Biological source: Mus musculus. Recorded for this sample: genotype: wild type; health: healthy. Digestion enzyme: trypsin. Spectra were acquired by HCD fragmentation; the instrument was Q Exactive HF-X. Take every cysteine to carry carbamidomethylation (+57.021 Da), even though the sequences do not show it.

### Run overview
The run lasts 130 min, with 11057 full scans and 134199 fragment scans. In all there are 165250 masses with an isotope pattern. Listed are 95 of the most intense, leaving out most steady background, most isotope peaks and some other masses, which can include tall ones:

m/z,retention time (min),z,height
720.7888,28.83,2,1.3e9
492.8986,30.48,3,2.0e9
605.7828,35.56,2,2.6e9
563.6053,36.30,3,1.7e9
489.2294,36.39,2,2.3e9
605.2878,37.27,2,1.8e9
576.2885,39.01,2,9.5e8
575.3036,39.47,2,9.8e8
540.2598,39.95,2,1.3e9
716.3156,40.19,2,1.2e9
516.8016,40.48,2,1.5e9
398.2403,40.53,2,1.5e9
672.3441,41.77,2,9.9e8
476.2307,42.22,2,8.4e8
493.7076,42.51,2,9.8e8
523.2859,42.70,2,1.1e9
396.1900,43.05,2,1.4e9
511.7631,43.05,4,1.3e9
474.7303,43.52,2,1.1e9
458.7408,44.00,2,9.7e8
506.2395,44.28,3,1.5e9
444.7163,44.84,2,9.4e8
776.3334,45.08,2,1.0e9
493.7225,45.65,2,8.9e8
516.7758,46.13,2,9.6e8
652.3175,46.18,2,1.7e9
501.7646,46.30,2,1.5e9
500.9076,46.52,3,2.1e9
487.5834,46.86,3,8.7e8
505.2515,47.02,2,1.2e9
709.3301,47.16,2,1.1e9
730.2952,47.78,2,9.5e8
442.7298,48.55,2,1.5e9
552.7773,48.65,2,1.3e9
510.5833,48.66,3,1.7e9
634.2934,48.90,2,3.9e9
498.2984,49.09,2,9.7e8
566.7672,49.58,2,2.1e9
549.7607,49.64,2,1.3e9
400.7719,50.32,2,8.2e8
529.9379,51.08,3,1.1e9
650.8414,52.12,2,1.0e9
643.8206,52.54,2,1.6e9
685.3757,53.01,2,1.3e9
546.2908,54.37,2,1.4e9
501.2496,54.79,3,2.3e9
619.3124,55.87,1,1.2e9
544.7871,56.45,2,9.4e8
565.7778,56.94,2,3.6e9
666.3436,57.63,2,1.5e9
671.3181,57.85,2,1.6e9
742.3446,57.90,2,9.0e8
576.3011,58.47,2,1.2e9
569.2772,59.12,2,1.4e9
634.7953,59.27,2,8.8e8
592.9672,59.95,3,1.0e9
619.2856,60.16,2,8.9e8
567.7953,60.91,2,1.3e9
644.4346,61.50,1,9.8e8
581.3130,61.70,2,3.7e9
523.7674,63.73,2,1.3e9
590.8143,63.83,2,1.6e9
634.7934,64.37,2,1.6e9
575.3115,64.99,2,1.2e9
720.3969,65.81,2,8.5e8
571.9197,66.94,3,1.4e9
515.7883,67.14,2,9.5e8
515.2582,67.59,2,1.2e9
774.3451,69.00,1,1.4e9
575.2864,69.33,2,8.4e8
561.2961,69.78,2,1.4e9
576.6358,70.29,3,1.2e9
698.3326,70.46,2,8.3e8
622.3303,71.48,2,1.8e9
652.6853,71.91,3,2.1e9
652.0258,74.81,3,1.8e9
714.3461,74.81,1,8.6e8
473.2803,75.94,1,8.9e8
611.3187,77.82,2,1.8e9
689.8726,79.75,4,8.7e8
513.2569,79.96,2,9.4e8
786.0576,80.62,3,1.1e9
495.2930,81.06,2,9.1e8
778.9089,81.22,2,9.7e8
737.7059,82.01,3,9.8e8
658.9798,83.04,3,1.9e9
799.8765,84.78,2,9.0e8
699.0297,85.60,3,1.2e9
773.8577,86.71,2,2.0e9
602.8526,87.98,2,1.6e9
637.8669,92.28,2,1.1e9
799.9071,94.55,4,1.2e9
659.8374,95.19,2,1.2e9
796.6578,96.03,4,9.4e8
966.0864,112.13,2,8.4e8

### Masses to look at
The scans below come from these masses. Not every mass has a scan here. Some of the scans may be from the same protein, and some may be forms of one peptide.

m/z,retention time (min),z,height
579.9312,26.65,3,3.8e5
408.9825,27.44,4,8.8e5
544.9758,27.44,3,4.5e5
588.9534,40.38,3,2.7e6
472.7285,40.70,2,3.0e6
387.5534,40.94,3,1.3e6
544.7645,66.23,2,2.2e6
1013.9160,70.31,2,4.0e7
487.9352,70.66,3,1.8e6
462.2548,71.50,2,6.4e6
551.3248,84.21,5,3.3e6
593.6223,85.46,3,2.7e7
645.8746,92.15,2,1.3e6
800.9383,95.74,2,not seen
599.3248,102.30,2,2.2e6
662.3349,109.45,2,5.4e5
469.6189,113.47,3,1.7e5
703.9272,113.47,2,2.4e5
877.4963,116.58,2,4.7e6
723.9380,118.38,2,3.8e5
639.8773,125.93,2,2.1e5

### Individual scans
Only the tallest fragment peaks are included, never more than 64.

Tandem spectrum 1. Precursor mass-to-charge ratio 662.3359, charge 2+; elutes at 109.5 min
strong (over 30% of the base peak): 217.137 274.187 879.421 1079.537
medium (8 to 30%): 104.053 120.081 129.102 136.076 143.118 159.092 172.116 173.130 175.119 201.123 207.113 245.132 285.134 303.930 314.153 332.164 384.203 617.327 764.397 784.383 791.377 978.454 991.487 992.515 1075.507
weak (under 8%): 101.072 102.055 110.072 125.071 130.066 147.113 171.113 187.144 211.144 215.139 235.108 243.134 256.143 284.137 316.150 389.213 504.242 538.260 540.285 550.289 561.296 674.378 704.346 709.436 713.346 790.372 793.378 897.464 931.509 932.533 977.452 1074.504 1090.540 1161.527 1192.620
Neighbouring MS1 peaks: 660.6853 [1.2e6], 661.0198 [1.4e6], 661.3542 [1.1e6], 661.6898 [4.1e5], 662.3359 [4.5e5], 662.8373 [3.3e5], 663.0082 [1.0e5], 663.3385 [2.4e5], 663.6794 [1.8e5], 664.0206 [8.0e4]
Call: MLSLDFLDDVR
Match probability: 99%
From: Signal peptidase complex catalytic subunit SEC11A (Sec11a, Q9R0P6)
Ions assigned: 175.119 -> y1 +R; 274.187 -> y2 +V; 389.213 -> y3 +D; 504.242 -> y4 +D; 617.327 -> y5 +L; 764.397 -> y6 +F; 879.421 -> y7 +D; 1079.537 -> y9 +SL; 1192.620 -> y10 +L; 245.132 -> b2 +ML; 332.164 -> b3 +S; 314.153 -> b3-H2O; 217.137 -> a2; 173.130 -> int(LS-CO); 201.123 -> int(LS); 316.150 -> int(SLD); 104.053 -> immonium M; 120.081 -> immonium F

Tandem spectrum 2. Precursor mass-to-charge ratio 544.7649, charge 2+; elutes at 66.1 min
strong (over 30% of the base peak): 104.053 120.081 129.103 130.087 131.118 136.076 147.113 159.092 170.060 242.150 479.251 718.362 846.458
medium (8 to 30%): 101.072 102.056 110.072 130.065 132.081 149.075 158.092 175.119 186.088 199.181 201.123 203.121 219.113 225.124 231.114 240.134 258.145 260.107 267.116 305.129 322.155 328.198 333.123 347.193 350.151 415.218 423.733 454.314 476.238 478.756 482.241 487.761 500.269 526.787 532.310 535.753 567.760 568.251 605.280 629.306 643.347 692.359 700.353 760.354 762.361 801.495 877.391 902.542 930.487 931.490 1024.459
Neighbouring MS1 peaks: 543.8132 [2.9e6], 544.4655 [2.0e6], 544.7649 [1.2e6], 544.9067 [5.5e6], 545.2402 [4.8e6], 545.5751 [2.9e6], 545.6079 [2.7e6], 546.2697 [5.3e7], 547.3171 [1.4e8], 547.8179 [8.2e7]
Call: QSLMFYGSR
Match probability: 70%
Alternatives: QLSMFYGSR (5%); something else (25%)
Two adjacent residues could be the other way round.
From: Transmembrane protease serine 2 (Tmprss2, Q9JIQ8), if the peptide is right
Ions assigned, taking the likeliest candidate: 175.119 -> y1 +R; 482.241 -> y4 +YGS; 629.306 -> y5 +F; 760.354 -> y6 +M; 158.092 -> y1-NH3; 101.072 -> a1; 535.753 -> precursor-H2O++; 104.053 -> immonium M; 120.081 -> immonium F; 136.076 -> immonium Y
Likely interfering peptide: WYMQFDDDEKQK (3+, m/z 544.90): 147.113 -> y1; 350.151 -> b2; 532.310 -> y4; 762.361 -> y6; 877.391 -> y7; 1024.459 -> y8

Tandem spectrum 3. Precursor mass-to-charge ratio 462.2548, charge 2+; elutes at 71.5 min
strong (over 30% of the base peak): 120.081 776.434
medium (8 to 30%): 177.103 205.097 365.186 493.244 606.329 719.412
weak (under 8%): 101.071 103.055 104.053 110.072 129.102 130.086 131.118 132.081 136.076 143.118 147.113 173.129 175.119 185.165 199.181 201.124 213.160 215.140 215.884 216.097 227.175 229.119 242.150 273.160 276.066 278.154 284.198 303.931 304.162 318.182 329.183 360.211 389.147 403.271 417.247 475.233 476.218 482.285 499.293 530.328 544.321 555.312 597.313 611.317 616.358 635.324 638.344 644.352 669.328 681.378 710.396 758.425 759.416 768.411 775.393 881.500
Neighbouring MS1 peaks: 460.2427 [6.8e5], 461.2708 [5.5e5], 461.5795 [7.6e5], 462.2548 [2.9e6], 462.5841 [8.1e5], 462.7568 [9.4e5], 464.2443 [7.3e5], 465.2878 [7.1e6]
Call: FGLIQSMK
Match probability: 99%
From: IST1 homolog (Ist1, Q9CX00)
Ions assigned: 147.113 -> y1 +K; 278.154 -> y2 +M; 365.186 -> y3 +S; 493.244 -> y4 +Q; 606.329 -> y5 +I; 719.412 -> y6 +L; 360.211 -> y6++; 776.434 -> y7 +G; 205.097 -> b2 +FG; 318.182 -> b3 +L; 129.102 -> y1-H2O; 130.086 -> y1-NH3; 475.233 -> y4-H2O; 476.218 -> y4-NH3; 758.425 -> y7-H2O; 177.103 -> a2; 199.181 -> int(LI-CO); 216.097 -> int(QS); 227.175 -> int(LI); 242.150 -> int(IQ); 284.198 -> int(GLI); 329.183 -> int(IQS); 101.071 -> immonium Q; 104.053 -> immonium M; 120.081 -> immonium F
Likely interfering peptide: LCDLLSHLQQR (3+, m/z 461.58): 175.119 -> y1; 389.147 -> b3; 544.321 -> y4; 681.378 -> y5; 768.411 -> y6; 881.500 -> y7

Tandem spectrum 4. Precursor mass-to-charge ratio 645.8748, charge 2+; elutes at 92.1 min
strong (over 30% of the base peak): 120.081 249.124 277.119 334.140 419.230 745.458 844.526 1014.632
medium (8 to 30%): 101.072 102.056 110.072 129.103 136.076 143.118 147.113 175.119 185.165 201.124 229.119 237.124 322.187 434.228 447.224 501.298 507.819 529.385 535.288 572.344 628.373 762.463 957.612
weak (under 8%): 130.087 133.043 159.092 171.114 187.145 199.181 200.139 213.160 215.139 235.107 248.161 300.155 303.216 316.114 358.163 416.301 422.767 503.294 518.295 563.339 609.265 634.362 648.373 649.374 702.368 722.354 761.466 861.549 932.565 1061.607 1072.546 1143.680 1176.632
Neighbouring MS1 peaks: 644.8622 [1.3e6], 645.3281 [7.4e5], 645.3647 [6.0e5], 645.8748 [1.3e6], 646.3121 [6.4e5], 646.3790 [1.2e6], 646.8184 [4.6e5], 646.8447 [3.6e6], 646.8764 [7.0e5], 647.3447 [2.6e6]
Call: FEGIVTDLIKR
Match probability: 99%
From: Stress-70 protein, mitochondrial (Hspa9, P38647)
Ions assigned: 175.119 -> y1 +R; 303.216 -> y2 +K; 416.301 -> y3 +I; 529.385 -> y4 +L; 745.458 -> y6 +TD; 844.526 -> y7 +V; 422.767 -> y7++; 957.612 -> y8 +I; 1014.632 -> y9 +G; 507.819 -> y9++; 1143.680 -> y10 +E; 572.344 -> y10++; 277.119 -> b2 +FE; 334.140 -> b3 +G; 447.224 -> b4 +I; 563.339 -> y10-H2O++; 249.124 -> a2; 419.230 -> a4; 143.118 -> int(GI-CO); 171.114 -> int(GI); 185.165 -> int(IV-CO); 201.124 -> int(VT); 213.160 -> int(IV); 229.119 -> int(DL); 300.155 -> int(EGI); 102.056 -> immonium E; 120.081 -> immonium F

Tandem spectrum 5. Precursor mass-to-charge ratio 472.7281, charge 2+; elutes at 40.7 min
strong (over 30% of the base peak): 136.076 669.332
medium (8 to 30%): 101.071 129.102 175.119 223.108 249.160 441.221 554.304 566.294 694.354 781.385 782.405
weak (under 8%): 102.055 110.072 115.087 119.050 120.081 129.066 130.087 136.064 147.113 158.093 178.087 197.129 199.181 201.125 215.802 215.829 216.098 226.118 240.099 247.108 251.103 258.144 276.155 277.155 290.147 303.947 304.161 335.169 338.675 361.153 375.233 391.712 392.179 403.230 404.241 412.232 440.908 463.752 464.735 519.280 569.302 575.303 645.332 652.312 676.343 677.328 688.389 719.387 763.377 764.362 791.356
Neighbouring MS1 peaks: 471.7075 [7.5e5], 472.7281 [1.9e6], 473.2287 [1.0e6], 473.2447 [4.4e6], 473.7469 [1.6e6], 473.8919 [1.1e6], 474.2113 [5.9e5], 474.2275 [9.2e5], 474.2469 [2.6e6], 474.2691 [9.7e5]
Call: YSQYLDR
Match probability: 99%
From: Spliceosome associated factor 3, U4/U6 recycling protein (Sart3, Q9JLI8)
Ions assigned: 175.119 -> y1 +R; 290.147 -> y2 +D; 403.230 -> y3 +L; 566.294 -> y4 +Y; 694.354 -> y5 +Q; 781.385 -> y6 +S; 251.103 -> b2 +YS; 158.093 -> y1-NH3; 676.343 -> y5-H2O; 677.328 -> y5-NH3; 338.675 -> y5-H2O++; 763.377 -> y6-H2O; 764.362 -> y6-NH3; 361.153 -> b3-H2O; 223.108 -> a2; 216.098 -> int(SQ); 249.160 -> int(YL-CO); 277.155 -> int(YL); 392.179 -> int(YLD); 101.071 -> immonium Q; 136.076 -> immonium Y

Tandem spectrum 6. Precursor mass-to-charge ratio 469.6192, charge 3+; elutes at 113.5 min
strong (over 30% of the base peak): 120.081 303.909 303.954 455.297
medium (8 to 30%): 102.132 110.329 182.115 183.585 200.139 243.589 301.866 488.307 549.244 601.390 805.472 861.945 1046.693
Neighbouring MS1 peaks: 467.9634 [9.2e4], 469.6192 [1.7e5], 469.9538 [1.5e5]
Call: KAALAFGFLDLLK
Match probability: 90%
From: Integrator complex subunit 14 (Ints14, Q8R3P6)
Ions assigned: 488.307 -> y4; 601.390 -> y5 +L; 805.472 -> y7 +GF; 200.139 -> b2 +KA; 455.297 -> b5 +ALA; 120.081 -> immonium F

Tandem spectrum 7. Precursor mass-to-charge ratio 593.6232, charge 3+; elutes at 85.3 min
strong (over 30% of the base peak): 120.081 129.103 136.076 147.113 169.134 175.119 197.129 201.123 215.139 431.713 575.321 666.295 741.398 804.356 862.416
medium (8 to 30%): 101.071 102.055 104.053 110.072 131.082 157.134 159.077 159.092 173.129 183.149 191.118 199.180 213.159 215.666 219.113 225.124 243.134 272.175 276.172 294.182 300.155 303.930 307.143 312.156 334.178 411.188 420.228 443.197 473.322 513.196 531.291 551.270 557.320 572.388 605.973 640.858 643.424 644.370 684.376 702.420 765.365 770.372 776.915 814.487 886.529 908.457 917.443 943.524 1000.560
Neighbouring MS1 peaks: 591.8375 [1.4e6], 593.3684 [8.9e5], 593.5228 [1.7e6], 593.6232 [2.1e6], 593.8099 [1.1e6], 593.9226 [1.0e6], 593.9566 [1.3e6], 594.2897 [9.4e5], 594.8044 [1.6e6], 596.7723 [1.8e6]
Call: YKYGYEIPVDMLCK
Match probability: 99%
From: Proteasome subunit alpha type-6 (Psma6, Q9QUM9)
Ions assigned: 147.113 -> y1 +K; 307.143 -> y2 +C; 420.228 -> y3 +L; 551.270 -> y4 +M; 666.295 -> y5 +D; 765.365 -> y6 +V; 862.416 -> y7 +P; 431.713 -> y7++; 804.356 -> b6; 917.443 -> b7 +I; 129.103 -> y1-H2O; 219.113 -> b3-H2O++; 312.156 -> int(PVD); 443.197 -> int(PVDM); 513.196 -> int(YGYE); 102.055 -> immonium E; 104.053 -> immonium M; 136.076 -> immonium Y

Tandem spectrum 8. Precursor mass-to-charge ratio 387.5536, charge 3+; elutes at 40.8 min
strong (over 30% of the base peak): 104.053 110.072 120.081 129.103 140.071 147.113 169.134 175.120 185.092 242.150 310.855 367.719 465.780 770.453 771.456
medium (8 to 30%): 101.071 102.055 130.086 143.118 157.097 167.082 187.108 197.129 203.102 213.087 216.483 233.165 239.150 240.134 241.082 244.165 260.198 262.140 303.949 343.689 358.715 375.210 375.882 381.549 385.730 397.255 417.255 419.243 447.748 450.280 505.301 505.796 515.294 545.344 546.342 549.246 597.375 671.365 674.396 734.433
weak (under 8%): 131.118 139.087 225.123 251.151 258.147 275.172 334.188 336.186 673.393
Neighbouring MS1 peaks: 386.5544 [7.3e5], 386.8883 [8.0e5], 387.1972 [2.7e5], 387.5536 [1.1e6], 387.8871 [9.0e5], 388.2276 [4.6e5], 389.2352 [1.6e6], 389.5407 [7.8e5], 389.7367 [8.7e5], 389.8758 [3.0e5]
Call: ETPVHSLHLK
Match probability: 99%
From: Adipose-secreted signaling protein (Adissp, Q9D1K7)
Ions assigned: 147.113 -> y1 +K; 260.198 -> y2 +L; 397.255 -> y3 +H; 597.375 -> y5 +SL; 734.433 -> y6 +H; 367.719 -> y6++; 417.255 -> y7++ +V; 465.780 -> y8++ +P; 310.855 -> y8+++; 129.103 -> y1-H2O; 130.086 -> y1-NH3; 358.715 -> y6-H2O++; 213.087 -> b2-H2O; 102.055 -> a1; 203.102 -> a2; 381.549 -> precursor-H2O+++; 334.188 -> int(PVH); 671.365 -> int(PVHSLH); 110.072 -> immonium H

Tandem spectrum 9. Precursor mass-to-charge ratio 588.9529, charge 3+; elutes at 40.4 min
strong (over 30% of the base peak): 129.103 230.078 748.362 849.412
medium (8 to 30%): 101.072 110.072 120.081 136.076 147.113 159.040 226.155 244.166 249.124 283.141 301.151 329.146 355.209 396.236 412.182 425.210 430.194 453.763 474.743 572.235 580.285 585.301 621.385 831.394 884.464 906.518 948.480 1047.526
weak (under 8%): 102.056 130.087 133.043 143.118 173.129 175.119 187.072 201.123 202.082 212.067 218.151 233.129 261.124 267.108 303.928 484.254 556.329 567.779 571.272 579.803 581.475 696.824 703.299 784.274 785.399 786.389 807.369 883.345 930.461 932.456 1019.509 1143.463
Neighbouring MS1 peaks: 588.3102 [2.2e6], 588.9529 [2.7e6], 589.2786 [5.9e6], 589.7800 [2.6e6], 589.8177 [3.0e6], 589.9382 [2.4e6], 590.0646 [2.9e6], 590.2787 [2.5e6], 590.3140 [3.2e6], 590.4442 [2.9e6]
Call: RAPAPKPYVCMECGK with an M+1 precursor
Match probability: 85%
Alternatives: something else (15%)
From: Zinc finger protein 787 (Znf787, Q8BIF9)
Ions assigned: 147.113 -> y1 +K; 784.274 -> y6; 883.345 -> y7 +V; 1143.463 -> y9 +PY; 572.235 -> y9++; 396.236 -> b4; 621.385 -> b6 +PK; 129.103 -> y1-H2O; 130.087 -> y1-NH3; 102.056 -> immonium E; 133.043 -> immonium C(cam); 136.076 -> immonium Y

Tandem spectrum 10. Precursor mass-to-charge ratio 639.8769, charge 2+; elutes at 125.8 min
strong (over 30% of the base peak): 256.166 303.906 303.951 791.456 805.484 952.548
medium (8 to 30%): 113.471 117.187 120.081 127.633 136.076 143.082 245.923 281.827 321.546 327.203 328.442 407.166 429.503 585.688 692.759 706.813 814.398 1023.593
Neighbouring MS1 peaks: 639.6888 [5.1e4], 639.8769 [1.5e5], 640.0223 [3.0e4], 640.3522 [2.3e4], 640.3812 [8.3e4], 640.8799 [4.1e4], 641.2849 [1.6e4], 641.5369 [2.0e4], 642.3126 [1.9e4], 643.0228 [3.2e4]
Call: AALAFGFLDLLK
Match probability: 90%
From: Integrator complex subunit 14 (Ints14, Q8R3P6)
Ions assigned: 805.484 -> y7; 952.548 -> y8 +F; 1023.593 -> y9 +A; 143.082 -> b2 +AA; 256.166 -> b3 +L; 327.203 -> b4 +A; 791.456 -> b8; 120.081 -> immonium F

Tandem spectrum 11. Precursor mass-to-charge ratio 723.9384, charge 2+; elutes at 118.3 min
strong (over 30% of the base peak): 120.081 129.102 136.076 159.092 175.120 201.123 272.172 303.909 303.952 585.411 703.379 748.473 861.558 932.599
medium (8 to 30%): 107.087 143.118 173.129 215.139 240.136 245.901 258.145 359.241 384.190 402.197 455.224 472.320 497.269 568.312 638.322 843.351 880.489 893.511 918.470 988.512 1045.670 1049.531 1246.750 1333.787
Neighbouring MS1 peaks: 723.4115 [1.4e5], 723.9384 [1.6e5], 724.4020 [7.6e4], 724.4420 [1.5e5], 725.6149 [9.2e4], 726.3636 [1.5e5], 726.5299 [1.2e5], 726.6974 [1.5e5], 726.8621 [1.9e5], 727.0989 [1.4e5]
Call: LSGGSLALYLLALR
Match probability: 99%
From: Transcobalamin-2 (Tcn2, O88968)
Ions assigned: 175.120 -> y1 +R; 359.241 -> y3 +AL; 472.320 -> y4 +L; 585.411 -> y5 +L; 748.473 -> y6 +Y; 861.558 -> y7 +L; 932.599 -> y8 +A; 1045.670 -> y9 +L; 1246.750 -> y12 +GGS; 1333.787 -> y13 +S; 201.123 -> b2 +LS; 258.145 -> b3 +G; 402.197 -> b5 +GS; 240.136 -> b3-H2O; 384.190 -> b5-H2O; 497.269 -> b6-H2O; 568.312 -> b7-H2O; 173.129 -> a2; 136.076 -> immonium Y

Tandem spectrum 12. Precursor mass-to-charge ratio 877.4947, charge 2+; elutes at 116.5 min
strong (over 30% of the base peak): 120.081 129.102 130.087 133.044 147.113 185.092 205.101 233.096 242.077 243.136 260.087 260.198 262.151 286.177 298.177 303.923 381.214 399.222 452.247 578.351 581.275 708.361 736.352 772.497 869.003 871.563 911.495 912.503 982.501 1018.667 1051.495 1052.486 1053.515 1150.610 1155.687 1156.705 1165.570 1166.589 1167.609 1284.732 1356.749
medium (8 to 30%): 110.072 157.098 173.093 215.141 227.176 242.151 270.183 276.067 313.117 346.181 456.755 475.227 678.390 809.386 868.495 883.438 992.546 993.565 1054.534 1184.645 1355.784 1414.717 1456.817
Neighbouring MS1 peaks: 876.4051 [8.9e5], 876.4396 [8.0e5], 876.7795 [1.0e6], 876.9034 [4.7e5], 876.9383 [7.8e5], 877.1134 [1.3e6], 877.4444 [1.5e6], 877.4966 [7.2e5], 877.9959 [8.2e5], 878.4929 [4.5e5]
Call: [Acetyl]-AALTAEHFVALQSLLK
Match probability: 99%
From: COMM domain-containing protein 9 (Commd9, Q8K2Q0)
Ions assigned: 147.113 -> y1 +K; 260.198 -> y2 +L; 772.497 -> y7; 871.563 -> y8 +V; 1155.687 -> y10 +HF; 578.351 -> y10++; 1284.732 -> y11 +E; 1355.784 -> y12 +A; 678.390 -> y12++; 1456.817 -> y13 +T; 185.092 -> b2 +[Acetyl]-AA; 298.177 -> b3 +L; 399.222 -> b4 +T; 883.438 -> b8; 982.501 -> b9 +V; 129.102 -> y1-H2O; 130.087 -> y1-NH3; 381.214 -> b4-H2O; 452.247 -> b5-H2O; 157.098 -> a2; 270.183 -> a3; 868.495 -> precursor-H2O++; 286.177 -> int(ALT); 110.072 -> immonium H; 120.081 -> immonium F; 869.003 -> precursor-H2O++ isotope

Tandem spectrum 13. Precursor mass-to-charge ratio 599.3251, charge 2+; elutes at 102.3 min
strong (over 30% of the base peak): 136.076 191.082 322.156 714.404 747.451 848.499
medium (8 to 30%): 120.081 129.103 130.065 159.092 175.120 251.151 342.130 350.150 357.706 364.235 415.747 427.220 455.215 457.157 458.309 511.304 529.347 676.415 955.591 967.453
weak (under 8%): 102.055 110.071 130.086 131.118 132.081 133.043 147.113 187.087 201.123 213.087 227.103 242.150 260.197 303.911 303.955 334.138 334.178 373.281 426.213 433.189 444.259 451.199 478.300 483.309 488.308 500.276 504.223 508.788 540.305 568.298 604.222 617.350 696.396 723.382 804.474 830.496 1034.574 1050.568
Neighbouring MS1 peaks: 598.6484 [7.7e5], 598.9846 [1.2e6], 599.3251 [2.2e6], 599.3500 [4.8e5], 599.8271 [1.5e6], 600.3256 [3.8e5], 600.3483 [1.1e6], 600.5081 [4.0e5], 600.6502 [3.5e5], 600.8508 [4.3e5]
Call: YWTAFAGILR
Match probability: 99%
From: Transmembrane protease serine 2 (Tmprss2, Q9JIQ8)
Ions assigned: 175.120 -> y1 +R; 458.309 -> y4 +GIL; 529.347 -> y5 +A; 676.415 -> y6 +F; 747.451 -> y7 +A; 848.499 -> y8 +T; 1034.574 -> y9 +W; 350.150 -> b2 +YW; 451.199 -> b3 +T; 830.496 -> y8-H2O; 415.747 -> y8-H2O++; 508.788 -> y9-H2O++; 433.189 -> b3-H2O; 504.223 -> b4-H2O; 322.156 -> a2; 242.150 -> int(AGI); 120.081 -> immonium F; 136.076 -> immonium Y; 159.092 -> immonium W
Likely interfering peptide: LHLFPDEDIPEDILK (3+, m/z 598.65): 147.113 -> y1; 251.151 -> b2; 260.197 -> y2; 364.235 -> b3; 373.281 -> y3; 488.308 -> y4; 511.304 -> b4; 617.350 -> y5; 714.404 -> y6; 723.382 -> b6; 967.453 -> b8

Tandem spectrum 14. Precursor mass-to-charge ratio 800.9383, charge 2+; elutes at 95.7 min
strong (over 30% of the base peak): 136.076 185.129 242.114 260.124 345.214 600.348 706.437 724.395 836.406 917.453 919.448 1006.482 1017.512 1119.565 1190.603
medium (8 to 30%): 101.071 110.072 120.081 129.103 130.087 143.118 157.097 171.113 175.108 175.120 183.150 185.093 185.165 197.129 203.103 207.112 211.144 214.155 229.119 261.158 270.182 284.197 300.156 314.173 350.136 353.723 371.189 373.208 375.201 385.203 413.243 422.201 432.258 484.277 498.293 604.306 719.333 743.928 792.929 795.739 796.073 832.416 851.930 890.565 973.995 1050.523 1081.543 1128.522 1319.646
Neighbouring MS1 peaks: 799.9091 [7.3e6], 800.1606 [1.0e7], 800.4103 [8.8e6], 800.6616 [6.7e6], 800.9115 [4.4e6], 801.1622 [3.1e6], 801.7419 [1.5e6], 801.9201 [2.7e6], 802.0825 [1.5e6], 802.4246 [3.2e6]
Call: no reliable match
Several fragments fit a peptide of similar m/z: LAVEALSSLDGDLSGR (2+, m/z 801.92): 175.120 -> y1; 185.129 -> b2; 284.197 -> b3; 413.243 -> b4; 432.258 -> y4; 484.277 -> b5; 604.306 -> y6; 719.333 -> y7; 832.416 -> y8; 919.448 -> y9; 1006.482 -> y10; 1119.565 -> y11; 1190.603 -> y12; 1319.646 -> y13

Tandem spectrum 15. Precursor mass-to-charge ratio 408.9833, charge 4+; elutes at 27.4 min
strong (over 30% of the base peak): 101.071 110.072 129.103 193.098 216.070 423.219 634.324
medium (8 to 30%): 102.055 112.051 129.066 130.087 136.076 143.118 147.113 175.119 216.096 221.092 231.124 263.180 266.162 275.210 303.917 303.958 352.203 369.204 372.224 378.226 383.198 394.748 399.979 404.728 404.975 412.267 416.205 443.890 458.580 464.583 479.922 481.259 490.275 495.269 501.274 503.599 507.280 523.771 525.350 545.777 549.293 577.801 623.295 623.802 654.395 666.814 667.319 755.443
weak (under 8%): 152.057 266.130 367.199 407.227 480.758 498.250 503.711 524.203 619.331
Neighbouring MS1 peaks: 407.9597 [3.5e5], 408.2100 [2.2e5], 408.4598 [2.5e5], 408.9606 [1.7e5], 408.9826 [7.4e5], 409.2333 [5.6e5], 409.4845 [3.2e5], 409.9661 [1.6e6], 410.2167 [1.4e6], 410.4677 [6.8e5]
Call: IKHQEELTELHKK
Match probability: 99%
From: Autophagy-related protein 16-1 (Atg16l1, Q8C0J2)
Ions assigned: 147.113 -> y1 +K; 275.210 -> y2 +K; 412.267 -> y3 +H; 525.350 -> y4 +L; 263.180 -> y4++; 654.395 -> y5 +E; 755.443 -> y6 +T; 378.226 -> y6++; 464.583 -> y11+++; 507.280 -> y12+++ +K; 383.198 -> b6++; 129.103 -> y1-H2O; 130.087 -> y1-NH3; 490.275 -> b4-NH3; 481.259 -> b8-H2O++; 545.777 -> b9-H2O++; 404.728 -> precursor-NH3++++; 101.071 -> immonium Q; 102.055 -> immonium E; 110.072 -> immonium H; 404.975 -> precursor-NH3++++ isotope

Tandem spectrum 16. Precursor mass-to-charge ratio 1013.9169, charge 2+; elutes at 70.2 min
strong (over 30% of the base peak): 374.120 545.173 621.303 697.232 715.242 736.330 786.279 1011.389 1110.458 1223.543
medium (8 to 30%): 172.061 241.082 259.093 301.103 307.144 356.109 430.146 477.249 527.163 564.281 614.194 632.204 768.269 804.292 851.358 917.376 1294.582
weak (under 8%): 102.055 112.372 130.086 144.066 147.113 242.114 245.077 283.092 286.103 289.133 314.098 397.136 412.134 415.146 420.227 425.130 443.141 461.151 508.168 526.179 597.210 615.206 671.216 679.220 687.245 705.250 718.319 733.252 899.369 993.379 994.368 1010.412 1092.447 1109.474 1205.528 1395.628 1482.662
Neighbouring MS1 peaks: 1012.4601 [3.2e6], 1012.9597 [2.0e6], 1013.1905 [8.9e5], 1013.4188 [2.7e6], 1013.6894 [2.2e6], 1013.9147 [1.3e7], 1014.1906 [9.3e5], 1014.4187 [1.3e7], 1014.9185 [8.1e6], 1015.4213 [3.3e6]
Call: not identified

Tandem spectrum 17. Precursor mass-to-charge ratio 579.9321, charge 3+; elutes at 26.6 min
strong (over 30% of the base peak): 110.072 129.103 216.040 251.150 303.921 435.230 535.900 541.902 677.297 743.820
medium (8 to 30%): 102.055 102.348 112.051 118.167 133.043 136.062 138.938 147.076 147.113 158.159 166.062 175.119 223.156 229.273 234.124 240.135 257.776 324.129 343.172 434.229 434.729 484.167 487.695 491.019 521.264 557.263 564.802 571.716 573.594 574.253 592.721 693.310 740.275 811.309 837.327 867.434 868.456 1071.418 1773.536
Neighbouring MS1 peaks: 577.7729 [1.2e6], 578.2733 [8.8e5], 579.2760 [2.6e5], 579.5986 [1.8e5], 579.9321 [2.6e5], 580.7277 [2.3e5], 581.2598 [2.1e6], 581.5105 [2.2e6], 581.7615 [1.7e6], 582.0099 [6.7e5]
Call: IHTGEKPYACSECGK with an M+1 precursor
Match probability: 90%
From: Zinc finger protein 787 (Znf787, Q8BIF9)
Ions assigned: 147.113 -> y1 +K; 740.275 -> y6; 811.309 -> y7 +A; 487.695 -> y8++ +Y; 1071.418 -> y9 +P; 743.820 -> y13++; 541.902 -> y14+++ +H; 251.150 -> b2 +IH; 129.103 -> y1-H2O; 223.156 -> a2; 573.594 -> precursor-H2O+++; 102.055 -> immonium E; 110.072 -> immonium H; 133.043 -> immonium C(cam)

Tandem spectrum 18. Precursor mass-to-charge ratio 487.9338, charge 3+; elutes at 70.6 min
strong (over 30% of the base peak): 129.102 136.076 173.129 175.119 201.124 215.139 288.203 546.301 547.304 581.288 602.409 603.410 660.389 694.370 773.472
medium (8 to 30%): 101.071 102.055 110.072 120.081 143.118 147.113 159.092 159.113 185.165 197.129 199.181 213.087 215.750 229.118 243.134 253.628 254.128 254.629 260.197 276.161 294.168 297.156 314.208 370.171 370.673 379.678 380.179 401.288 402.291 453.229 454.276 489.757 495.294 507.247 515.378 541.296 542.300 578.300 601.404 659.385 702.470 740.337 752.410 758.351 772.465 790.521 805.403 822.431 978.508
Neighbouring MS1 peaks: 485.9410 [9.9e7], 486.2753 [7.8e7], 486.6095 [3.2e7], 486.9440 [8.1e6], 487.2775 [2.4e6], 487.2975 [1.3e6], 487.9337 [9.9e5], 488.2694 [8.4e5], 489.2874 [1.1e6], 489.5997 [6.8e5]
Call: EKLTPAQLQFMR
Match probability: 90%
From: Cytochrome c oxidase assembly factor 3 homolog, mitochondrial (Coa3, Q9D2R6)
Ions assigned: 175.119 -> y1 +R; 453.229 -> y3 +FM; 581.288 -> y4 +Q; 694.370 -> y5 +L; 822.431 -> y6 +Q; 805.403 -> y6-NH3; 276.161 -> b5-H2O++; 102.055 -> a1; 101.071 -> immonium Q; 120.081 -> immonium F

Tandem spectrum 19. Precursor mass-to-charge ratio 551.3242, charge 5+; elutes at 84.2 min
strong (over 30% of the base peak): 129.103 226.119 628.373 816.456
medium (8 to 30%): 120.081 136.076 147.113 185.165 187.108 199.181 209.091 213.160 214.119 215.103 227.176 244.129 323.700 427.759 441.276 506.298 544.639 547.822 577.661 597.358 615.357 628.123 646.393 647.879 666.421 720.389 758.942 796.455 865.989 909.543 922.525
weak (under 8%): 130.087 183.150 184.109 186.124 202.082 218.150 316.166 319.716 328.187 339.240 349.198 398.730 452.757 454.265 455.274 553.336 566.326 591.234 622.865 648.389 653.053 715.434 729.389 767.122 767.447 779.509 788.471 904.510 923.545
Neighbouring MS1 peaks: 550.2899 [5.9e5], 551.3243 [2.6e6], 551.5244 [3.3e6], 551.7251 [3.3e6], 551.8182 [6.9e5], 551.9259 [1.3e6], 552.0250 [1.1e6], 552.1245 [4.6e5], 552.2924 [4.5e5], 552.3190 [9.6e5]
Call: DKPLKDVIIVDSGKIEVEKPFAIAK
Match probability: 99%
From: Peptidyl-prolyl cis-trans isomerase B (Ppib, P24369)
Ions assigned: 147.113 -> y1 +K; 218.150 -> y2 +A; 646.393 -> y6; 323.700 -> y6++; 566.326 -> y10++; 622.865 -> y11++ +I; 758.942 -> y14++ +SGK; 506.298 -> y14+++; 816.456 -> y15++ +D; 544.639 -> y15+++; 865.989 -> y16++ +V; 577.661 -> y16+++; 922.525 -> y17++ +I; 615.357 -> y17+++; 653.053 -> y18+++ +I; 767.122 -> y21+++ +KDV; 244.129 -> b2 +DK; 454.265 -> b4 +PL; 349.198 -> b6++ +KD; 796.455 -> b7 +V; 398.730 -> b7++; 909.543 -> b8 +I; 455.274 -> b8++; 129.103 -> y1-H2O; 130.087 -> y1-NH3; 226.119 -> b2-H2O; 185.165 -> int(VI-CO); 186.124 -> int(GK); 187.108 -> int(DV-CO); 199.181 -> int(II-CO); 213.160 -> int(VI); 215.103 -> int(DV); 227.176 -> int(II); 316.166 -> int(PFA); 328.187 -> int(DVI); 339.240 -> int(KPL); 553.336 -> int(PLKDV); 666.421 -> int(PLKDVI); 120.081 -> immonium F

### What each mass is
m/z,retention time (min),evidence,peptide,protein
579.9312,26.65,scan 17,IHTGEKPYACSECGK with an M+1 precursor,Znf787
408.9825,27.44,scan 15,IKHQEELTELHKK,Atg16l1
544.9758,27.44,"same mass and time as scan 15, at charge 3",IKHQEELTELHKK,Atg16l1
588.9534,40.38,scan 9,RAPAPKPYVCMECGK with an M+1 precursor,Znf787
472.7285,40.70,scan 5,YSQYLDR,Sart3
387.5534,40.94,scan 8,ETPVHSLHLK,Adissp
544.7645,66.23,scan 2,QSLMFYGSR (uncertain),"Tmprss2, if the peptide is right"
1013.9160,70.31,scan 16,unassigned,-
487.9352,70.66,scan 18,EKLTPAQLQFMR,Coa3
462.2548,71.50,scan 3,FGLIQSMK,Ist1
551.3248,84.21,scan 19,DKPLKDVIIVDSGKIEVEKPFAIAK,Ppib
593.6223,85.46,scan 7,YKYGYEIPVDMLCK,Psma6
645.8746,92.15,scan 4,FEGIVTDLIKR,Hspa9
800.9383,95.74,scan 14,unassigned,-
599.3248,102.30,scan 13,YWTAFAGILR,Tmprss2
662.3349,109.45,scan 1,MLSLDFLDDVR,Sec11a
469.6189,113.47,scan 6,KAALAFGFLDLLK,Ints14
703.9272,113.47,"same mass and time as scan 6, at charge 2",KAALAFGFLDLLK,Ints14
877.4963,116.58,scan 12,[Acetyl]-AALTAEHFVALQSLLK,Commd9
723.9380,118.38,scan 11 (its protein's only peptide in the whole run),LSGGSLALYLLALR,Tcn2 (rests on one peptide)
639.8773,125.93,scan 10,AALAFGFLDLLK,Ints14

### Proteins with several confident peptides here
- Scans 6 and 10: 2 peptides of Integrator complex subunit 14 (Ints14, Q8R3P6). These scans cover residues 442-454 of its 515 residues.
- Scans 9 and 17: 2 peptides of Zinc finger protein 787 (Znf787, Q8BIF9). These scans cover residues 115-129 and 273-287 of its 381 residues.